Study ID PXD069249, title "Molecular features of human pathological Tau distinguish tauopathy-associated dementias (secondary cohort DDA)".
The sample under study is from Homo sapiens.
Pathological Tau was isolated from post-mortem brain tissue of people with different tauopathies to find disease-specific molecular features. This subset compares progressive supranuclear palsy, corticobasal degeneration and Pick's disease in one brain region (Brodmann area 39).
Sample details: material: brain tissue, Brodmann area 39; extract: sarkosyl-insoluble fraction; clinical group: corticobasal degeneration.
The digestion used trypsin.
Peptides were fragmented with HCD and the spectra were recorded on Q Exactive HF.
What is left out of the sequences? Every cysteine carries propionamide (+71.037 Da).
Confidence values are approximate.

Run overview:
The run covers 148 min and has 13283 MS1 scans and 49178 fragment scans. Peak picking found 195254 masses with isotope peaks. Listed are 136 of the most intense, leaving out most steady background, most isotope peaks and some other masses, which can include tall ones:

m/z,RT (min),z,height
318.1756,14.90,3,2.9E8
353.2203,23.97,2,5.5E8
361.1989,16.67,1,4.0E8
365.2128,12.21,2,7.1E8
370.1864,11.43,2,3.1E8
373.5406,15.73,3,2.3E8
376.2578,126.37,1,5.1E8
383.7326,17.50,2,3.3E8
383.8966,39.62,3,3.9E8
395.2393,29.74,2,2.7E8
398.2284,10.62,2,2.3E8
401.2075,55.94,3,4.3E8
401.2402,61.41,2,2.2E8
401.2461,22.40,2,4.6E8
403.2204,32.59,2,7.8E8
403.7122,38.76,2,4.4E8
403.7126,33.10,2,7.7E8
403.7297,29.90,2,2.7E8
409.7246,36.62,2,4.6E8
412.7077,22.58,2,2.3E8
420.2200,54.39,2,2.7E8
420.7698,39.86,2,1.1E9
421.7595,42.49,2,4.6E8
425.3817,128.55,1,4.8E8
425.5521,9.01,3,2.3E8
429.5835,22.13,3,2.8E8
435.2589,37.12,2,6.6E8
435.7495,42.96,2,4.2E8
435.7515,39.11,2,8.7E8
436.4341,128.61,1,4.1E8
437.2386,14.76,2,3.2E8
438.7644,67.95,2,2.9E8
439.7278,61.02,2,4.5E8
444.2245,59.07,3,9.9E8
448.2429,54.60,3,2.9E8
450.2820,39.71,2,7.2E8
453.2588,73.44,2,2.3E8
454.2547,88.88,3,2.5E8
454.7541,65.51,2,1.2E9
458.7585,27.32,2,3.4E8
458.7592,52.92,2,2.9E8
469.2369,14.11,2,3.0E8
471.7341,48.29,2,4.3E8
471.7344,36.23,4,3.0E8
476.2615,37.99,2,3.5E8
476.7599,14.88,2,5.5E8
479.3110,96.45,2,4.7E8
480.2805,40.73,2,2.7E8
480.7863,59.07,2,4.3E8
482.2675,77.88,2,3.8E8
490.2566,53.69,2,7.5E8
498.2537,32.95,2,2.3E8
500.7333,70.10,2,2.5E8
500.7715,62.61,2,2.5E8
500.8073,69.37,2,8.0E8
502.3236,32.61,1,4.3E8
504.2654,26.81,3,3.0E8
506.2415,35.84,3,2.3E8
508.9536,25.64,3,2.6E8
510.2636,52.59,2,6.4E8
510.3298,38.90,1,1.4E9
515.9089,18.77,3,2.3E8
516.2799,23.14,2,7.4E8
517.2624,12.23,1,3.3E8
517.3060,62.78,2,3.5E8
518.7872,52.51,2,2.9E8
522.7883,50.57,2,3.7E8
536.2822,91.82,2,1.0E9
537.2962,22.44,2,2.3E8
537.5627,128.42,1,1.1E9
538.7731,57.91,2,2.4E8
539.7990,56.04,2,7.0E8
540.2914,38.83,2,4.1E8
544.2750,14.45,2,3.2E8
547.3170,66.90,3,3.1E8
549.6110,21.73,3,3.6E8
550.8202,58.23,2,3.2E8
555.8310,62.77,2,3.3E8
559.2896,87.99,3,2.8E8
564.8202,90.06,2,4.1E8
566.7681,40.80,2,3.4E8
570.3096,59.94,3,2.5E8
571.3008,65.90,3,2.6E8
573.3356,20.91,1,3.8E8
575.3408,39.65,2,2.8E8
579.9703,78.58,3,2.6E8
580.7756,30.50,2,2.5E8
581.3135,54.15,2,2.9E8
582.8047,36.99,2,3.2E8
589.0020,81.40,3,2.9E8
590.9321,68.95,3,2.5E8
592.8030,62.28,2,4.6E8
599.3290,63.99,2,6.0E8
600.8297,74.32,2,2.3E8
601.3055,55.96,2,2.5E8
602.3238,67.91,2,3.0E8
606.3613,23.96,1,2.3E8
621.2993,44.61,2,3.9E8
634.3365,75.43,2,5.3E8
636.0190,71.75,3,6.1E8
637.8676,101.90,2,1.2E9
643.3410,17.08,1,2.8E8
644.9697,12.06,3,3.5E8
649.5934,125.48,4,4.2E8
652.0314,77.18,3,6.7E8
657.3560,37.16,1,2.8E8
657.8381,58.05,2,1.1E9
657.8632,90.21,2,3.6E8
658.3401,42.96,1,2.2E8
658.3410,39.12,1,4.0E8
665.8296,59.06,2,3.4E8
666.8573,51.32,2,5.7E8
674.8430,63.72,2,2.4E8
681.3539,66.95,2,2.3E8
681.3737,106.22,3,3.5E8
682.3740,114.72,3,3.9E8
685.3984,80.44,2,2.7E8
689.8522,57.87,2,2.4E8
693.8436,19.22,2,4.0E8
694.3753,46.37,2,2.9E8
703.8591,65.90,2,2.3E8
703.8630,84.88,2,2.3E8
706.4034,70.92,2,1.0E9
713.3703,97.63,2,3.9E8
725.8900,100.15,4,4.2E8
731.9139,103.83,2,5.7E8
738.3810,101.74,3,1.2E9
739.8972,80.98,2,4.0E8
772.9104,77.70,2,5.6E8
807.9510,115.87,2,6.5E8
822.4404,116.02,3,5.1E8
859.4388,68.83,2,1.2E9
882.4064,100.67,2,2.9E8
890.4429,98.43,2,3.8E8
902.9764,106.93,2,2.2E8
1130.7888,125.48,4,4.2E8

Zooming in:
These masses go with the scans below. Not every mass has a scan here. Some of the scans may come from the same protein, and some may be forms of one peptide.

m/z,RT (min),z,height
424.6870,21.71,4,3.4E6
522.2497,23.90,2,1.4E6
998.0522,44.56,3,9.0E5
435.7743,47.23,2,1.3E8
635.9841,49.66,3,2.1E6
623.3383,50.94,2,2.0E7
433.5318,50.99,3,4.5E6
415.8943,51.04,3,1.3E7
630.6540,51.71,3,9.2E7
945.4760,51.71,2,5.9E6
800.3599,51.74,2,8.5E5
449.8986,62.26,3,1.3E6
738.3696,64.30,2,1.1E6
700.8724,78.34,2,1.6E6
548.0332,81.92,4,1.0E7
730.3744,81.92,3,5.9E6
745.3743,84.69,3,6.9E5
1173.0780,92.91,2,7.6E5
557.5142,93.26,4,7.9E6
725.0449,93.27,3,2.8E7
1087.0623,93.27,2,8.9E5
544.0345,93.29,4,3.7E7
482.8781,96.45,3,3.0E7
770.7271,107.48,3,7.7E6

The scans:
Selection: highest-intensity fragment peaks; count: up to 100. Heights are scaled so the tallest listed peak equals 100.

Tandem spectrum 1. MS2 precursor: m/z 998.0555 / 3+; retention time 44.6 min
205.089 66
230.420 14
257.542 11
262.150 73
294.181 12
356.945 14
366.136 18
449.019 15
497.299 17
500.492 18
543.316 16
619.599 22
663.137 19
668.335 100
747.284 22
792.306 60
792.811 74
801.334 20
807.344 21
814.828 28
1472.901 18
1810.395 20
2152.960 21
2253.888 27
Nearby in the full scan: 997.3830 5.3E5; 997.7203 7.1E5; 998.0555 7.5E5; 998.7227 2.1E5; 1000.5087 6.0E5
Likeliest peptide: unassigned

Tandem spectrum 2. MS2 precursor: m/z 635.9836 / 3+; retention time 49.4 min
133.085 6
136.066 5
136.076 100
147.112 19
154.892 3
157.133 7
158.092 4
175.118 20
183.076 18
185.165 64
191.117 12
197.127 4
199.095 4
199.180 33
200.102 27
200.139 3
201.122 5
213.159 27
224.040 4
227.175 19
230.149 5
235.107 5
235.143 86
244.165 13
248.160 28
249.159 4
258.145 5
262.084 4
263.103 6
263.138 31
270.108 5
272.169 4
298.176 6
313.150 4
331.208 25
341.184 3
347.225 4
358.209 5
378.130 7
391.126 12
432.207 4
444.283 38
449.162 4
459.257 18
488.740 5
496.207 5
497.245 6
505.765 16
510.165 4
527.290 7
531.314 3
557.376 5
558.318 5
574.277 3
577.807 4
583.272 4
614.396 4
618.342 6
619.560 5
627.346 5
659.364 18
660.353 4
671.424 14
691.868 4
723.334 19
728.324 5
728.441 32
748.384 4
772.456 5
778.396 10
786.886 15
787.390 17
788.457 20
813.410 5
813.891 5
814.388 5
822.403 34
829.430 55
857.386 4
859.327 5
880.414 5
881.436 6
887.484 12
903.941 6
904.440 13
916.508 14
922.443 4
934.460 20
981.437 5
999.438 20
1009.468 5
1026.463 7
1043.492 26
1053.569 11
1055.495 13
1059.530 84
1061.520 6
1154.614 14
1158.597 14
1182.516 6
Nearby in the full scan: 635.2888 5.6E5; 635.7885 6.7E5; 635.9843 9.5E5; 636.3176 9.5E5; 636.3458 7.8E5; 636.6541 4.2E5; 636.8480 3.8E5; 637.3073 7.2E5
Likeliest peptide: no confident match

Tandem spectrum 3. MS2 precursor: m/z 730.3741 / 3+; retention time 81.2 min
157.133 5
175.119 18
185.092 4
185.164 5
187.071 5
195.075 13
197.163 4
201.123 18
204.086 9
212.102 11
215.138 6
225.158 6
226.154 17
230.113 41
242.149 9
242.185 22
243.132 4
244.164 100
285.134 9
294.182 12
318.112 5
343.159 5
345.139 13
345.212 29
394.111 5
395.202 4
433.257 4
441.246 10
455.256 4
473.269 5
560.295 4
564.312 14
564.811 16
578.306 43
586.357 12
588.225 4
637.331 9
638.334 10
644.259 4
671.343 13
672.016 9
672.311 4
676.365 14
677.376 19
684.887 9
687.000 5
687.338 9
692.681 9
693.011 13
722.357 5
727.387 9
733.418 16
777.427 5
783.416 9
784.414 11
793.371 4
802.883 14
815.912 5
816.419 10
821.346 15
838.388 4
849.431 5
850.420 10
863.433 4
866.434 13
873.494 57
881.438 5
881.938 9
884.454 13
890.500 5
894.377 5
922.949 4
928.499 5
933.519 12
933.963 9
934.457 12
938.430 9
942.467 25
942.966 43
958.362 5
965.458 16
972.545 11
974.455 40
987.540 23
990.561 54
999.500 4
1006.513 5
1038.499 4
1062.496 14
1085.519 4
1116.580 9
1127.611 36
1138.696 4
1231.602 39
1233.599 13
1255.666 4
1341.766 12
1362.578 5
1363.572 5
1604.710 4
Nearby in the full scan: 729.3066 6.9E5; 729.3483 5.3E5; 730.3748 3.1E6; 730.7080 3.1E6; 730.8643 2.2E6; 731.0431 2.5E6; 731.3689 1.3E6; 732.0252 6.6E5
Likeliest peptide: LKGEMM(+15.99)DLQHGSLFLQTPK
Assignment confidence: good
Other possibilities: LKGEM(+15.99)MDLQHGSLFLQTPK [speculative]
The site of the modification is ambiguous.
Peak identities (first sequence):
b2-NH3 225.158
y2-H2O 226.154
b2 242.185
y2 244.164
int. GEM 318.112
y3 345.212
int. MM(+15.99)D 394.111
int. HGSL 395.202
y4-H2O 455.256
y4 473.269
y10²⁺ 564.312
y10²⁺ M+1 564.811
y5 586.357
b12²⁺ 672.311
y12-NH3²⁺ 676.365
y12²⁺ 684.887
y18³⁺ 692.681
y18³⁺ M+1 693.011
y6 733.418
b14-H2O²⁺ 793.371
y14²⁺ 815.912
b7 821.346
y15-CH4SO²⁺ 849.431
b15-NH3²⁺ 850.420
y15²⁺ 881.438
y15²⁺ M+1 881.938
b16²⁺ 922.949
y17-CH4SO²⁺ 942.467
y17-CH4SO²⁺ M+1 942.966
y17-H2O²⁺ 965.458
y9-H2O 972.545
y17²⁺ 974.455
y9 990.561
y18-CH4SO²⁺ 1006.513
y18²⁺ 1038.499
b9 1062.496
y10 1127.611
y11 1255.666

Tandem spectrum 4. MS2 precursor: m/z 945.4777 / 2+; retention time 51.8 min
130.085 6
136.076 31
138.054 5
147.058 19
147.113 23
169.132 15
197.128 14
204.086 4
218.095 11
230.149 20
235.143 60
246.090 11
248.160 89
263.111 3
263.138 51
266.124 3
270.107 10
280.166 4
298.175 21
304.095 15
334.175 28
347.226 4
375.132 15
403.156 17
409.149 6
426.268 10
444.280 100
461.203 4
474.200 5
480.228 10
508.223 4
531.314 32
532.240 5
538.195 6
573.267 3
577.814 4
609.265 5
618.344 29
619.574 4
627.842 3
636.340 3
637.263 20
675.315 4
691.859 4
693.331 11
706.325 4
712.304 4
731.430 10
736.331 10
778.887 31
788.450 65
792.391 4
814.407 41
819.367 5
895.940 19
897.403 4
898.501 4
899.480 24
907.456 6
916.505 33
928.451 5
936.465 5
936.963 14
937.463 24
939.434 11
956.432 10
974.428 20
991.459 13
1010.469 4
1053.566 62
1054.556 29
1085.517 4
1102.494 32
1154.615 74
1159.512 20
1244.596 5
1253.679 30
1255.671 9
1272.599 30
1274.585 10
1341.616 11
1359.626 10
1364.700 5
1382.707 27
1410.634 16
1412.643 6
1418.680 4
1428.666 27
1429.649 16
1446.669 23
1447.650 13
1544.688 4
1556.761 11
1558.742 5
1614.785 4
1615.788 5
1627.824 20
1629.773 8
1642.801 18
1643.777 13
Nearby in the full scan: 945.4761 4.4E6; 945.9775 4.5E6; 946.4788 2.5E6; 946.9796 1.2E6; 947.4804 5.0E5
Likeliest peptide: VYACEVTHQGLSSPVTK
Assignment confidence: firm
Peak identities:
y1-NH3 130.085
immonium Y 136.076
y1 147.113
int. PV-CO 169.132
int. PV 197.128
int. AC-CO 218.095
y2-H2O 230.149
a2 235.143
int. AC 246.090
y2 248.160
b2 263.138
int. HQ 266.124
int. PVT-H2O 280.166
int. PVT 298.175
int. CE 304.095
b3 334.175
y3 347.226
int. ACE 375.132
y4-H2O 426.268
y4 444.280
int. ACEV 474.200
a4 480.228
b4 508.223
y5 531.314
int. YACE 538.195
y11²⁺ 577.814
a5 609.265
y6 618.344
b5 637.263
y13²⁺ 691.859
y7 731.430
b6 736.331
y14²⁺ 778.887
y8 788.450
y15²⁺ 814.407
b7-H2O 819.367
y16²⁺ 895.940
y9-H2O 898.501
y9-NH3 899.480
y9 916.505
p-H2O²⁺ 936.465
p-NH3²⁺ 936.963
p-NH3²⁺ M+1 937.463
b8-H2O 956.432
b8 974.428
y10 1053.566
b9 1102.494
y11 1154.615
b10 1159.512
y12 1253.679
b11 1272.599
b12-H2O 1341.616
b12 1359.626
y13-H2O 1364.700
y13 1382.707
b13-H2O 1428.666
b13-NH3 1429.649
b13 1446.669
y14 1556.761
a15 1614.785
a15 M+1 1615.788
y15 1627.824
b15 1642.801

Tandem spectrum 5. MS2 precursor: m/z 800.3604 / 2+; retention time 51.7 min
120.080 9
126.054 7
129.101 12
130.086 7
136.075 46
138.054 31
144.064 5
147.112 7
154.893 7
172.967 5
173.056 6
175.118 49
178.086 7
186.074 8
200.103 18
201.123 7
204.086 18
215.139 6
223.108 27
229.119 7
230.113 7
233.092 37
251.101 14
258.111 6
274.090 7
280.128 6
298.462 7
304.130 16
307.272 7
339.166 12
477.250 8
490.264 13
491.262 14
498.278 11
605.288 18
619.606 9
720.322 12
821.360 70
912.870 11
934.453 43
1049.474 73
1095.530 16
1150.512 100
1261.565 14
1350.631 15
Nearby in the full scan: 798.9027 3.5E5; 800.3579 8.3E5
Likeliest peptide: YSAQTDITDDSLDR
Assignment confidence: firm
Peak identities:
immonium Y 136.075
y1 175.118
int. AQ 200.103
int. SL 201.123
int. IT 215.139
a2 223.108
int. DI 229.119
int. QT 230.113
b2-H2O 233.092
b2 251.101
b3-H2O 304.130
y4 490.264
y5 605.288
y6 720.322
y7 821.360
y8 934.453
y9 1049.474
y10 1150.512
y11-NH3 1261.565

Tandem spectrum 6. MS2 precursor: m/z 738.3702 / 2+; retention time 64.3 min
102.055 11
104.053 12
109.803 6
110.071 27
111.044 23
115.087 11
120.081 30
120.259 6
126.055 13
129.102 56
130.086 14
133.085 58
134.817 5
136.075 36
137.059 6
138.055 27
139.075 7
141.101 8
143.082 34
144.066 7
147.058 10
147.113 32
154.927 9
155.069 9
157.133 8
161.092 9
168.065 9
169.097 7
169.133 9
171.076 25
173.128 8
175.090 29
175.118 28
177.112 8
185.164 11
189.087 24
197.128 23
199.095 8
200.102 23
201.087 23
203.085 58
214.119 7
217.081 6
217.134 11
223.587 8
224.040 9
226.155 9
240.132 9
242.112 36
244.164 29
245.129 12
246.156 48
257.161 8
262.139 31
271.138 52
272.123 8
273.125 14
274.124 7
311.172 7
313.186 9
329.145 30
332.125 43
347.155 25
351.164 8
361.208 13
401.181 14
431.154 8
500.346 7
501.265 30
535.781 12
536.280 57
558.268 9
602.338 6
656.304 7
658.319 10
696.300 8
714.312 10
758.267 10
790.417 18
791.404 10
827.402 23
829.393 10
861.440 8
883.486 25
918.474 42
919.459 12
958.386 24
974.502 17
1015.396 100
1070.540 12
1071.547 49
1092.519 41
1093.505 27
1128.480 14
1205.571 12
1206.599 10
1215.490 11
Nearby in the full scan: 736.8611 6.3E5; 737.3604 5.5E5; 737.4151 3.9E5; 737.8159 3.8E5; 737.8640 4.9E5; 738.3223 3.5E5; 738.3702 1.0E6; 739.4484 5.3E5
Likeliest peptide: AAQLCGAGMAAVVDK
Assignment confidence: firm
Peak identities:
immonium M 104.053
a2 115.087
y1-H2O 129.102
y1-NH3 130.086
b2 143.082
y1 147.113
y2 262.139
b3 271.138
y3 361.208
b5 558.268
y13-H2O²⁺ 658.319
y8 790.417
y9 861.440
y10 918.474
y11 1092.519

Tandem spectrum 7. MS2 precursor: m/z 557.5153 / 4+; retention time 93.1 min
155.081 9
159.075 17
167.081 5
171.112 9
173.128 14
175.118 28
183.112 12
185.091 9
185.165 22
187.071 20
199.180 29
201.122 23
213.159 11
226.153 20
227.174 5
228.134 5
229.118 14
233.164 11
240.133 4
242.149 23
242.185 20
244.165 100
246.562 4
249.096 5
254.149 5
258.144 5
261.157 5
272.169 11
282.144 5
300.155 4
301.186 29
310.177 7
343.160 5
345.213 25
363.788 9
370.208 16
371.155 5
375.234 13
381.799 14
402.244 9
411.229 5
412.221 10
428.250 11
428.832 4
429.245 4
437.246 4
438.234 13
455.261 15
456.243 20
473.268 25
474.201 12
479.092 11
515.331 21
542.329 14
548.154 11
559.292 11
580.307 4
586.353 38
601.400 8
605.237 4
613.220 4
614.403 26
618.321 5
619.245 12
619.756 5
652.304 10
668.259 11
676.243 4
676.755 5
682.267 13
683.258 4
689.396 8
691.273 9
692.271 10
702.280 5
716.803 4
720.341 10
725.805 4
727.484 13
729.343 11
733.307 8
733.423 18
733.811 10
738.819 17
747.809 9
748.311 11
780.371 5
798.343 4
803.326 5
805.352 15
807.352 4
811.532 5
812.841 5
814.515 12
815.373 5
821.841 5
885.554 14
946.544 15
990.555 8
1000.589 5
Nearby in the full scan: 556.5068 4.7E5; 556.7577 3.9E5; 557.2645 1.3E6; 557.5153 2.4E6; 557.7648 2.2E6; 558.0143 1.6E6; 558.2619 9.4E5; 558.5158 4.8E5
Compared with scan 3, the neutral mass is about 37.93 Da heavier. Shared peaks include scan 3's b2, y2, y3, y4, y5, y6 and y9. Moved by the same mass, divided by the ion's charge: scan 3's b12²⁺ to 691.273.
Likeliest peptide: LKGEMM(+15.99)DLQHGSLFLQTPK with a calcium ion in place of two protons (+37.947 Da) (unlocalised)
Assignment confidence: fair
Other possibilities: LKGEM(+15.99)MDLQHGSLFLQTPK and a calcium ion in place of two protons (+37.947 Da), position not fixed by the fragments [speculative]
The site of the modification is ambiguous.
Peak identities (first sequence):
y2-H2O 226.153
y4-H2O²⁺ 228.134
int. GSL-H2O 240.133
b2 242.185
y2 244.165
int. GSL 258.144
y3 345.213
b4-NH3 411.229
b4 428.250
y4-H2O 455.261
y4-NH3 456.243
y4 473.268
b5 559.292
y5 586.353
b10²⁺ 619.245
b12-H2O²⁺ 682.267
b12²⁺ 691.273
y6 733.423
b13-H2O²⁺ 738.819
b13²⁺ 747.809
b13²⁺ M+1 748.311
b14-NH3²⁺ 812.841
y9 990.555

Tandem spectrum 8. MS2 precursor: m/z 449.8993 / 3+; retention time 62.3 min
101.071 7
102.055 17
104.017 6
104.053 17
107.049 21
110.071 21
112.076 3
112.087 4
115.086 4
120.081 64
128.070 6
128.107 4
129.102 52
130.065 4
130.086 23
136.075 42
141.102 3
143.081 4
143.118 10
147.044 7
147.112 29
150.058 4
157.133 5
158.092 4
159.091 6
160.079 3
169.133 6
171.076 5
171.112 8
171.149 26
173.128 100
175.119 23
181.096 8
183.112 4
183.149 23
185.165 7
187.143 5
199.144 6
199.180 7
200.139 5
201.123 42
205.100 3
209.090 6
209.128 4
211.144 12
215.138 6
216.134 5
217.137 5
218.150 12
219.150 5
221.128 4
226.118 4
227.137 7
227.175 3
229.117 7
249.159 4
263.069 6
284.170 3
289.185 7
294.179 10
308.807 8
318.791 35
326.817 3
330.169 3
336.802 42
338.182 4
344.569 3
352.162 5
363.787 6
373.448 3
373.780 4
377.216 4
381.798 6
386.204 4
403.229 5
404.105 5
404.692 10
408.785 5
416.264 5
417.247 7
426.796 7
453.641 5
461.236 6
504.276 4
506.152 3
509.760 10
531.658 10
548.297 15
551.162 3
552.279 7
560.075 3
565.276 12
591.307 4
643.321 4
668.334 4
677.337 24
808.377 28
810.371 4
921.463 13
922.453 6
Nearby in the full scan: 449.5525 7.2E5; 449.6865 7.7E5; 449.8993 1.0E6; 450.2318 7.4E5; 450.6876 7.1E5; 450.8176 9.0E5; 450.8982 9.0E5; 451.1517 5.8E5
Likeliest peptide: SLEPLMEMNKR
Assignment confidence: good
Peak identities:
immonium E 102.055
immonium M 104.053
immonium R-NH3 112.087
y1-NH3 158.092
a2 173.128
y1 175.119
b2-H2O 183.112
b2 201.123
y3²⁺ 209.128
b3 330.169
y6²⁺ 404.692
y7²⁺ 461.236
y8²⁺ 509.760
y4 548.297
y9-H2O²⁺ 565.276
y5 677.337
y6 808.377
y7 921.463

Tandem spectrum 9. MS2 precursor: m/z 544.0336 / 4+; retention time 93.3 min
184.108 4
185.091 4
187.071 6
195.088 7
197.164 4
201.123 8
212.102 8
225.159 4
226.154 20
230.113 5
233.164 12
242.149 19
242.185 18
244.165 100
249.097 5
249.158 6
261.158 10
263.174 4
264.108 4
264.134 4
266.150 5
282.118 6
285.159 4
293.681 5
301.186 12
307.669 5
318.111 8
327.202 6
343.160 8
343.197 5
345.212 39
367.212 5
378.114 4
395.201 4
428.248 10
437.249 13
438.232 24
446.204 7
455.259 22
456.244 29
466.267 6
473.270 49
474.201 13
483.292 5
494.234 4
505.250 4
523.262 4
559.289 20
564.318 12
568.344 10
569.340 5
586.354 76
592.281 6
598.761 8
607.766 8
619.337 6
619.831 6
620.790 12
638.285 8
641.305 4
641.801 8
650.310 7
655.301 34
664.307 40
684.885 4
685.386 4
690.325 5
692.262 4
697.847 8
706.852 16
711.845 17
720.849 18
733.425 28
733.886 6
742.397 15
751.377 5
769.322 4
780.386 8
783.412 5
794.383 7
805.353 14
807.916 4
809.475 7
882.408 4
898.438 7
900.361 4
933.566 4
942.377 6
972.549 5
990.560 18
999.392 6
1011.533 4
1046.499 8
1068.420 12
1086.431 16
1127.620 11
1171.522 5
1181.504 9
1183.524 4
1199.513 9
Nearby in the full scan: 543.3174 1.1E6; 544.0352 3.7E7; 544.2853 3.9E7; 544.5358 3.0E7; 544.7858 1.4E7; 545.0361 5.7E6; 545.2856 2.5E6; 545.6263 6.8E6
Against scan 3, the neutral mass is about 16.00 Da lighter. Shared peaks include that scan's y3, y4, y5, y6, y9, y10, y10²⁺ and y12²⁺. Shifted by that mass, divided by the ion's charge: that scan's b7 to 805.353, b9 to 1046.499, b12²⁺ to 664.307, y14²⁺ to 807.916.
Likeliest peptide: LKGEMMDLQHGSLFLQTPK
Assignment confidence: firm
Peak identities:
int. GE 187.071
int. HG 195.088
int. SL 201.123
int. QT-H2O 212.102
b2-NH3 225.159
y2-H2O 226.154
int. QT 230.113
int. LF-CO 233.164
int. LQ 242.149
b2 242.185
y2 244.165
int. LF 261.158
int. HGS-H2O 264.108
int. HGS 282.118
y5²⁺ 293.681
int. GEM 318.111
y3-H2O 327.202
int. LQT 343.197
y3 345.212
y6²⁺ 367.212
int. MMD 378.114
int. HGSL 395.201
b4 428.248
int. KGEM 446.204
y4-H2O 455.259
y4-NH3 456.244
y4 473.270
int. DLQH 494.234
b5 559.289
y10²⁺ 564.318
y5-H2O 568.344
y5 586.354
b10²⁺ 592.281
y11-H2O²⁺ 619.337
y11-NH3²⁺ 619.831
b11²⁺ 620.790
b12-H2O²⁺ 655.301
b12²⁺ 664.307
y12²⁺ 684.885
y12²⁺ M+1 685.386
b6 690.325
b13-H2O²⁺ 711.845
b13²⁺ 720.849
y6 733.425
y13-NH3²⁺ 733.886
y13²⁺ 742.397
b14²⁺ 794.383
b7 805.353
y14²⁺ 807.916
y9-H2O 972.549
y9 990.560
b9 1046.499
y10 1127.620

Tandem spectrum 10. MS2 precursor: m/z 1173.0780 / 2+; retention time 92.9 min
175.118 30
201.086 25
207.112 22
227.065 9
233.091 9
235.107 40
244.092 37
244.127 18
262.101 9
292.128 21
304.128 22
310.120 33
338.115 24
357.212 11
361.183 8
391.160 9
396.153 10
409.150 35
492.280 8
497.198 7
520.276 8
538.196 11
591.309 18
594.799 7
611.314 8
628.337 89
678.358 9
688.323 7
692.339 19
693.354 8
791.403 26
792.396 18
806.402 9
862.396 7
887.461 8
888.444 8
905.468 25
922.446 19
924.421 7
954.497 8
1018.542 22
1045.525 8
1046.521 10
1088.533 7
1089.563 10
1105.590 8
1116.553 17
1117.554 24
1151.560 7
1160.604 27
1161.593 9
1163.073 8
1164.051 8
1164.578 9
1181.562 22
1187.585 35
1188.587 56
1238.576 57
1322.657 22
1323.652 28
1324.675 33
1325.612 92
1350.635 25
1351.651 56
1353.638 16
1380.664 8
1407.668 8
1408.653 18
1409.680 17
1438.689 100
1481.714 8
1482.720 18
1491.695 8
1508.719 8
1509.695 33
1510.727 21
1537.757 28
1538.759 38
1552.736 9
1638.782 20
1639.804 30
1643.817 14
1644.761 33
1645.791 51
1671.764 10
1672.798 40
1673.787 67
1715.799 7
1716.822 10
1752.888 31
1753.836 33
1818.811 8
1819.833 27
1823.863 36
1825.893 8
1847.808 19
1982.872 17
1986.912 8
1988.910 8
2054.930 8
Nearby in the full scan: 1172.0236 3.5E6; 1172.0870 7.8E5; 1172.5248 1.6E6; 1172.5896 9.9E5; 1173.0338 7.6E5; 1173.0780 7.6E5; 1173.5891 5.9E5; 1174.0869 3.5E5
Likeliest peptide: KDLYANTVLSGGSTM(+15.99)YPGIADR
Assignment confidence: firm
Peak identities:
y1 175.118
b2 244.127
b3 357.212
y3 361.183
a4 492.280
b4 520.276
b5 591.309
y6-NH3 611.314
y6 628.337
b6-NH3 688.323
y7 791.403
b7 806.402
b8-H2O 887.461
b8-NH3 888.444
b8 905.468
b9 1018.542
b10 1105.590
p-H2O²⁺ 1164.051
y18 1825.893
y19 1988.910

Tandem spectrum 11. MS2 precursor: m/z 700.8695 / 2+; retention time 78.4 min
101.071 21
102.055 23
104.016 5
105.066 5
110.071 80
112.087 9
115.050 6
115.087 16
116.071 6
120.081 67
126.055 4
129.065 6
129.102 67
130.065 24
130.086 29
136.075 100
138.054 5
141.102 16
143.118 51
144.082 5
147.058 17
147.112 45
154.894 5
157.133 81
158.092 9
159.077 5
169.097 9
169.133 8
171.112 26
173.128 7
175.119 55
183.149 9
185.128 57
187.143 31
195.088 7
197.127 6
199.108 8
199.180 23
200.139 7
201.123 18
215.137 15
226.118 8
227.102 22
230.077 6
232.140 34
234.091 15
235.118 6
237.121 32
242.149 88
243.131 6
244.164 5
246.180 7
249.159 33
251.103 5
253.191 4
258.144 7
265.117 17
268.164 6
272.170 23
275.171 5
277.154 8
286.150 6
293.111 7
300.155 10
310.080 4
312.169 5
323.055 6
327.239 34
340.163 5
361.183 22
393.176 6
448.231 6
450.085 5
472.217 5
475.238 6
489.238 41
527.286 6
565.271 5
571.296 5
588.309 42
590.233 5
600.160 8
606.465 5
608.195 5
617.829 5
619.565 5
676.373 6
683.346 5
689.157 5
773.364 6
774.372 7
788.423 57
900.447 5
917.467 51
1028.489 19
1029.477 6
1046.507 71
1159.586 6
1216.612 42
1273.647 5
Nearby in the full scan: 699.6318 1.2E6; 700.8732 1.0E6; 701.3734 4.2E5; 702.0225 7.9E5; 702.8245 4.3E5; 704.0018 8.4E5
Likeliest peptide: ALGLEESLVQEGR
Assignment confidence: firm
Peak identities:
immonium Q 101.071
immonium E 102.055
immonium R-NH3 112.087
a2 157.133
y1-NH3 158.092
y1 175.119
b2 185.128
y2 232.140
b3 242.149
int. GLE 300.155
y3 361.183
y4-NH3 472.217
y4 489.238
y10-H2O²⁺ 571.296
y5 588.309
y7 788.423
y8-NH3 900.447
y8 917.467
y9-H2O 1028.489
y9-NH3 1029.477
y9 1046.507
y10 1159.586
y11 1216.612

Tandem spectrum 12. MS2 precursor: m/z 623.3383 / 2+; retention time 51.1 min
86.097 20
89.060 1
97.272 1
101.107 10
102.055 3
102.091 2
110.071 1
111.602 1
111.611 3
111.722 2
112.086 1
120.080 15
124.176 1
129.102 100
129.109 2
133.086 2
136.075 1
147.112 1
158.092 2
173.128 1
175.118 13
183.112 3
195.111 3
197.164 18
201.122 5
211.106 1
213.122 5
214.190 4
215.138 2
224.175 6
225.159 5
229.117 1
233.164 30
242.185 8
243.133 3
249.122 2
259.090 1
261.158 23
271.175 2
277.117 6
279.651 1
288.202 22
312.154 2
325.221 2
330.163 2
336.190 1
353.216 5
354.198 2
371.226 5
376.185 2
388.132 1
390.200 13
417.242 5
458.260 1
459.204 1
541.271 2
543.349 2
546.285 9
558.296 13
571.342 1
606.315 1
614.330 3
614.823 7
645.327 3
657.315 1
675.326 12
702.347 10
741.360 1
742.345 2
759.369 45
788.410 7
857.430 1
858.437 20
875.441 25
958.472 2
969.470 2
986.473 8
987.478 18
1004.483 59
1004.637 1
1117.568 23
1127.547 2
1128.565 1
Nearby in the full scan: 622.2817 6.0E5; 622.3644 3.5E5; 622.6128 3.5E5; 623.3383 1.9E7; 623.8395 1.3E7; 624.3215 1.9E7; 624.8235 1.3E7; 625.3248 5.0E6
Likeliest peptide: KIESLEEEIR
Assignment confidence: firm
Peak identities:
immonium L/I 86.097
a1 101.107
immonium E 102.055
immonium R-NH3 112.086
y1-NH3 158.092
int. SL-CO 173.128
y1 175.118
int. SL-H2O 183.112
int. SL 201.122
a2 214.190
int. IE-CO 215.138
b2-H2O 224.175
b2-NH3 225.159
b2 242.185
int. IE 243.133
int. EE 259.090
y2-NH3 271.175
y2 288.202
int. IES-H2O 312.154
int. IES 330.163
b3-H2O 353.216
b3-NH3 354.198
b3 371.226
int. EEE 388.132
y3 417.242
b4 458.260
int. ESLE 459.204
a5 543.349
y4 546.285
b5 571.342
p-H2O²⁺ 614.330
p-NH3²⁺ 614.823
y5-H2O 657.315
y5 675.326
y6 788.410
y7-H2O 857.430
y7 875.441
b8 958.472
y8-H2O 986.473
y8 1004.483
y9 1117.568

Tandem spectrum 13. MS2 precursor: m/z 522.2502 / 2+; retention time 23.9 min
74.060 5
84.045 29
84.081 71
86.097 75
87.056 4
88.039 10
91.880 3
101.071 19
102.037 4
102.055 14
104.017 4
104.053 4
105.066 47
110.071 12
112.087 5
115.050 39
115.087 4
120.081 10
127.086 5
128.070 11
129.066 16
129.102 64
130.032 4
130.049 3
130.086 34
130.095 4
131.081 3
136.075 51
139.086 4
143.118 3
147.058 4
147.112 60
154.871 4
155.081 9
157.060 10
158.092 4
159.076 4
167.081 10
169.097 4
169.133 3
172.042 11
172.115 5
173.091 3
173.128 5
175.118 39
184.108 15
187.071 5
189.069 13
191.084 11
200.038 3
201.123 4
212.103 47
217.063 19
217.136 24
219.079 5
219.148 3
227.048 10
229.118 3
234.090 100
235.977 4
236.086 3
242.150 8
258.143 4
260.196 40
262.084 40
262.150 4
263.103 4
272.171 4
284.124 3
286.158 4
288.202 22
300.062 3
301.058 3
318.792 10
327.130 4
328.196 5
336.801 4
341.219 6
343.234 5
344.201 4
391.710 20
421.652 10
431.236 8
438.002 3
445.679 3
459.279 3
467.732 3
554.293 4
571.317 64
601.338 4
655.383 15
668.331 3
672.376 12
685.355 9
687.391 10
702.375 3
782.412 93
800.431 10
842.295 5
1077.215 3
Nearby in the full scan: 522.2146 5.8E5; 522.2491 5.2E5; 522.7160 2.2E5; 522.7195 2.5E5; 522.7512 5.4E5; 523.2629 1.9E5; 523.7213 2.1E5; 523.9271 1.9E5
Likeliest peptide: SCPNPGEIR
Assignment confidence: firm
Peak identities:
immonium E-H2O 84.045
immonium L/I 86.097
immonium N 87.056
immonium E 102.055
immonium R-NH3 112.087
y1-NH3 158.092
y1 175.118
a2 234.090
b2 262.084
int. PGE 284.124
y2 288.202
y7²⁺ 391.710
y5-NH3 554.293
y5 571.317
y6-NH3 668.331
y6 685.355
y7 782.412

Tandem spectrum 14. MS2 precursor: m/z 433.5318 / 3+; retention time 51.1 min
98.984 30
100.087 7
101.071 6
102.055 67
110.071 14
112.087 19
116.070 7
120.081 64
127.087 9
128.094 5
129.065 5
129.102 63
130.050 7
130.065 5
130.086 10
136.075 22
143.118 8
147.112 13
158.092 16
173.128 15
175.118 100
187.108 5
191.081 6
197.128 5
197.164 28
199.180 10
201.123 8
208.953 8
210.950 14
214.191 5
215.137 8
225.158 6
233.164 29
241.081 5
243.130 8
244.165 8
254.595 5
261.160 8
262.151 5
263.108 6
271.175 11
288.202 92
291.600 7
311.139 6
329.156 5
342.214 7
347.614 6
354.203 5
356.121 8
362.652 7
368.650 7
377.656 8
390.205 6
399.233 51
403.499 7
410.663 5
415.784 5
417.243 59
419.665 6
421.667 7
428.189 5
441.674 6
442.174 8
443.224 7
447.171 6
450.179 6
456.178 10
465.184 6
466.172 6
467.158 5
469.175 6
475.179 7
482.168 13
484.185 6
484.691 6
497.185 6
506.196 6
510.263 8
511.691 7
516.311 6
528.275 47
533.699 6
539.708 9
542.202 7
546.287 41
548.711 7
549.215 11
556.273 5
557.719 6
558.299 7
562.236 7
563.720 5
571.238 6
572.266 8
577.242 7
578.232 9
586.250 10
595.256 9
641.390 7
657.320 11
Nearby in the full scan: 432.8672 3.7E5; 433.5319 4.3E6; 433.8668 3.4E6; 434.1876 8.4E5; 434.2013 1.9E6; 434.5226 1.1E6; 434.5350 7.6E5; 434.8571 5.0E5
Likeliest peptide: KIESLEEEIR with an iron(III) ion in place of three protons (+52.911 Da); the site is not settled
Assignment confidence: tentative
Peak identities:
immonium E 102.055
immonium R-NH3 112.087
y1-NH3 158.092
y1 175.118
a2 214.191
b2-NH3 225.158
y2-NH3 271.175
y2 288.202
y3-H2O 399.233
y3 417.243
b7²⁺ 441.674
b8-H2O²⁺ 497.185
b8²⁺ 506.196
y4-H2O 528.275
y4 546.287
y5-H2O 657.320

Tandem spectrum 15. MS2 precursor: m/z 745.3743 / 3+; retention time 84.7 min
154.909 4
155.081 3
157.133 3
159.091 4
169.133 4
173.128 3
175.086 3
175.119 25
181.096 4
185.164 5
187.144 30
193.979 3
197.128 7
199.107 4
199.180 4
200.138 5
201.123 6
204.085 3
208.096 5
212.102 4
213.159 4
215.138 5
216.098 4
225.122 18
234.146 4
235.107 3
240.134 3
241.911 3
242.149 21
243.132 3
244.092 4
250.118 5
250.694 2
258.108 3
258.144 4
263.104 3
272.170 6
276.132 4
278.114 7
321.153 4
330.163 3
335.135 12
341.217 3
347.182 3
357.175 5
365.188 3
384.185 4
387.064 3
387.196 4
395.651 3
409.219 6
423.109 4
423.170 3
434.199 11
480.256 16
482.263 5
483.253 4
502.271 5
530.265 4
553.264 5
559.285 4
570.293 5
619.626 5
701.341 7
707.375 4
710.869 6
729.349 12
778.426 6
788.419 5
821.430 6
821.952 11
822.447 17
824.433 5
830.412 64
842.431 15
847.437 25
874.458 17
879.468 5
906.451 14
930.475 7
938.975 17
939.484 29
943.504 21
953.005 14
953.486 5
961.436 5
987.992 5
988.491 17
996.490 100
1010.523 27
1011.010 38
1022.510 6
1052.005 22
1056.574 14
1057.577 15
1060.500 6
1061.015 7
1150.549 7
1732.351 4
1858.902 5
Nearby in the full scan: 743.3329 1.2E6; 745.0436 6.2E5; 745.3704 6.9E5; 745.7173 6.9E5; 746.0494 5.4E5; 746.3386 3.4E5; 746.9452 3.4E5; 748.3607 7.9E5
Likeliest peptide: LQDETNLRLEAENNLAAYR picked at isotope +1
Assignment confidence: good
Peak identities:
y1 175.119
b2-NH3 225.122
b2 242.149
y2-NH3 321.153
b3 357.175
y3 409.219
y4 480.256
y6 707.375
y7 821.430
y15²⁺ 874.458
y16-NH3²⁺ 930.475
y16²⁺ 938.975
y16²⁺ M+1 939.484
y17²⁺ 996.490
y18-NH3²⁺ 1052.005
y10 1150.549

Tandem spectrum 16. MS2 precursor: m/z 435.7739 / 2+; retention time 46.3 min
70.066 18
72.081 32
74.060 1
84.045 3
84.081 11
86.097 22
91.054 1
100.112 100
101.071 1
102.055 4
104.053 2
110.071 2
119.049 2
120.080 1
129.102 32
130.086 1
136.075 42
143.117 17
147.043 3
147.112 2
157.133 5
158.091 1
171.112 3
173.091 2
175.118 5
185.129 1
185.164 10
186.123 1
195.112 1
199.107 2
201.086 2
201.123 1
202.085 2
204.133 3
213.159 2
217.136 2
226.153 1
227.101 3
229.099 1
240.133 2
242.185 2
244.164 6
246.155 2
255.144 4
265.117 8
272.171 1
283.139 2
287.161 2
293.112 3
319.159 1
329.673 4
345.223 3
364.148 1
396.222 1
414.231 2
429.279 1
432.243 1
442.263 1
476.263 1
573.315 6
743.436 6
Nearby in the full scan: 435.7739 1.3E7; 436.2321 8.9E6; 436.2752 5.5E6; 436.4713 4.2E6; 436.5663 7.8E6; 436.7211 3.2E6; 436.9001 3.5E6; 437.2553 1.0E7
Likeliest peptide: KLEQKPK
Assignment confidence: tentative
Peak identities:
immonium P 70.066
immonium E-H2O 84.045
immonium K-NH3 84.081
immonium L/I 86.097
immonium Q 101.071
immonium E 102.055
y1-H2O 129.102
y1-NH3 130.086
y1 147.112
y2-H2O 226.153
b2 242.185
y2 244.164

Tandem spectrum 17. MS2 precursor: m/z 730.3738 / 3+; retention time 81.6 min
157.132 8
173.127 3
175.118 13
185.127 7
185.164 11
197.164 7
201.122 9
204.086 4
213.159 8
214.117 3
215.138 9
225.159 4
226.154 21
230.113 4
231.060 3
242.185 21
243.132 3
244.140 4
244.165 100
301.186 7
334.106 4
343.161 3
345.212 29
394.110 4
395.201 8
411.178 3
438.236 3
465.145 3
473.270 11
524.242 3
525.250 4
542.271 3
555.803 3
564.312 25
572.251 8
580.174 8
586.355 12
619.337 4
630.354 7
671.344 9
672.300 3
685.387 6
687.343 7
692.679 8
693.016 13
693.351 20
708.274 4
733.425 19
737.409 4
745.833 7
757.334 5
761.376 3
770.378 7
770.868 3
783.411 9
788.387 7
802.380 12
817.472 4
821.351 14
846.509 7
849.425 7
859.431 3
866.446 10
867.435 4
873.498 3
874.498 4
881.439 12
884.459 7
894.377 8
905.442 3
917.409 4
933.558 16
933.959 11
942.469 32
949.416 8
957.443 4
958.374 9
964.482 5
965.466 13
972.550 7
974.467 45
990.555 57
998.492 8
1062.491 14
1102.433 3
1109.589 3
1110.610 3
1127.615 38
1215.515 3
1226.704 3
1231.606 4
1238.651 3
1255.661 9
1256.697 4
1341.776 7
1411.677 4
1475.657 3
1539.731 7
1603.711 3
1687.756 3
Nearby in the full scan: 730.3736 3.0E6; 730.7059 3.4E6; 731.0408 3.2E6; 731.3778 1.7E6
Same precursor as scan 3 and at about the same time. Shared peaks include scan 3's y6, y9, y10, y10²⁺, y11, y15²⁺, y17²⁺ and y18³⁺.
Likeliest peptide: LKGEMM(+15.99)DLQHGSLFLQTPK
Assignment confidence: tentative
Other possibilities: LKGEM(+15.99)MDLQHGSLFLQTPK [tentative]
The site of the modification is ambiguous.
Peak identities (first sequence):
int. SL-CO 173.127
int. SL 201.122
b2-NH3 225.159
y2-H2O 226.154
int. QT 230.113
b2 242.185
y2 244.165
y3 345.212
int. MM(+15.99)D 394.110
int. HGSL 395.201
b7²⁺ 411.178
int. GEMM(+15.99) 465.145
y4 473.270
y10-NH3²⁺ 555.803
y10²⁺ 564.312
y5 586.355
y11-H2O²⁺ 619.337
b12²⁺ 672.300
y18³⁺ 692.679
y18³⁺ M+1 693.016
y18³⁺ M+2 693.351
y6 733.425
b14²⁺ 802.380
b7 821.351
y7 846.509
y15²⁺ 881.439
b8-NH3 917.409
y17-CH4SO²⁺ 942.469
b17-H2O²⁺ 964.482
y17-H2O²⁺ 965.466
y9-H2O 972.550
y17²⁺ 974.467
y9 990.555
b9-CH4SO 998.492
b9 1062.491
y10 1127.615
y11-NH3 1238.651
y11 1255.661

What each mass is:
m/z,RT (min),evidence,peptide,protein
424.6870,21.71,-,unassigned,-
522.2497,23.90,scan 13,SCPNPGEIR,CD55
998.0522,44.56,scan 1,unassigned,-
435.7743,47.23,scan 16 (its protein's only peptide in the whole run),KLEQKPK (only a guess),"CACNA1S, if the peptide is right (rests on one peptide)"
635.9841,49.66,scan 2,unassigned,-
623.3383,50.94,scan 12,KIESLEEEIR,GFAP
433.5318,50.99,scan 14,KIESLEEEIR with an iron(III) ion in place of three protons (+52.911 Da) (unlocalised) (only a guess),"GFAP, if the peptide is right"
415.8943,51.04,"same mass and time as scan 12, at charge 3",KIESLEEEIR,GFAP
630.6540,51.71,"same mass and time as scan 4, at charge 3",VYACEVTHQGLSSPVTK,Immunoglobulin kappa light chain (P0DOX7) (or a close relative)
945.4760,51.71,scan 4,VYACEVTHQGLSSPVTK,Immunoglobulin kappa light chain (P0DOX7) (or a close relative)
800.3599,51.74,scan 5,YSAQTDITDDSLDR,MAP1A
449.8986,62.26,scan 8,SLEPLMEMNKR,DLG2
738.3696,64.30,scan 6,AAQLCGAGMAAVVDK,HK1
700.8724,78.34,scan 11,ALGLEESLVQEGR,MAP1A
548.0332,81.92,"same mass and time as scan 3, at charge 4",LKGEMM(+15.99)DLQHGSLFLQTPK (site uncertain),LDHB
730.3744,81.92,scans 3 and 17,LKGEMM(+15.99)DLQHGSLFLQTPK (site uncertain),LDHB
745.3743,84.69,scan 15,LQDETNLRLEAENNLAAYR picked at isotope +1,GFAP
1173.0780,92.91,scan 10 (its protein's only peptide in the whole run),KDLYANTVLSGGSTM(+15.99)YPGIADR,ACTBL2 (rests on one peptide)
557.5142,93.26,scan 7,"LKGEMM(+15.99)DLQHGSLFLQTPK, carrying a calcium ion in place of two protons (+37.947 Da) at an undetermined site (site uncertain)",LDHB
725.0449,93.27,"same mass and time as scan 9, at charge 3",LKGEMMDLQHGSLFLQTPK,LDHB
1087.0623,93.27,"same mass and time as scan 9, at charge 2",LKGEMMDLQHGSLFLQTPK,LDHB
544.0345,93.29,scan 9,LKGEMMDLQHGSLFLQTPK,LDHB
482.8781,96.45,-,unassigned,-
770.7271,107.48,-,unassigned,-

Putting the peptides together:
- Scans 5 and 11: 2 peptides of Microtubule-associated protein 1A (MAP1A, P78559). These scans cover residues 1273-1286 and 1620-1632 of its 2803 residues.
- Scans 12 and 15: 2 peptides of Glial fibrillary acidic protein (GFAP, P14136). These scans cover residues 155-173 and 189-198 of its 432 residues. Scan 14 may belong here too.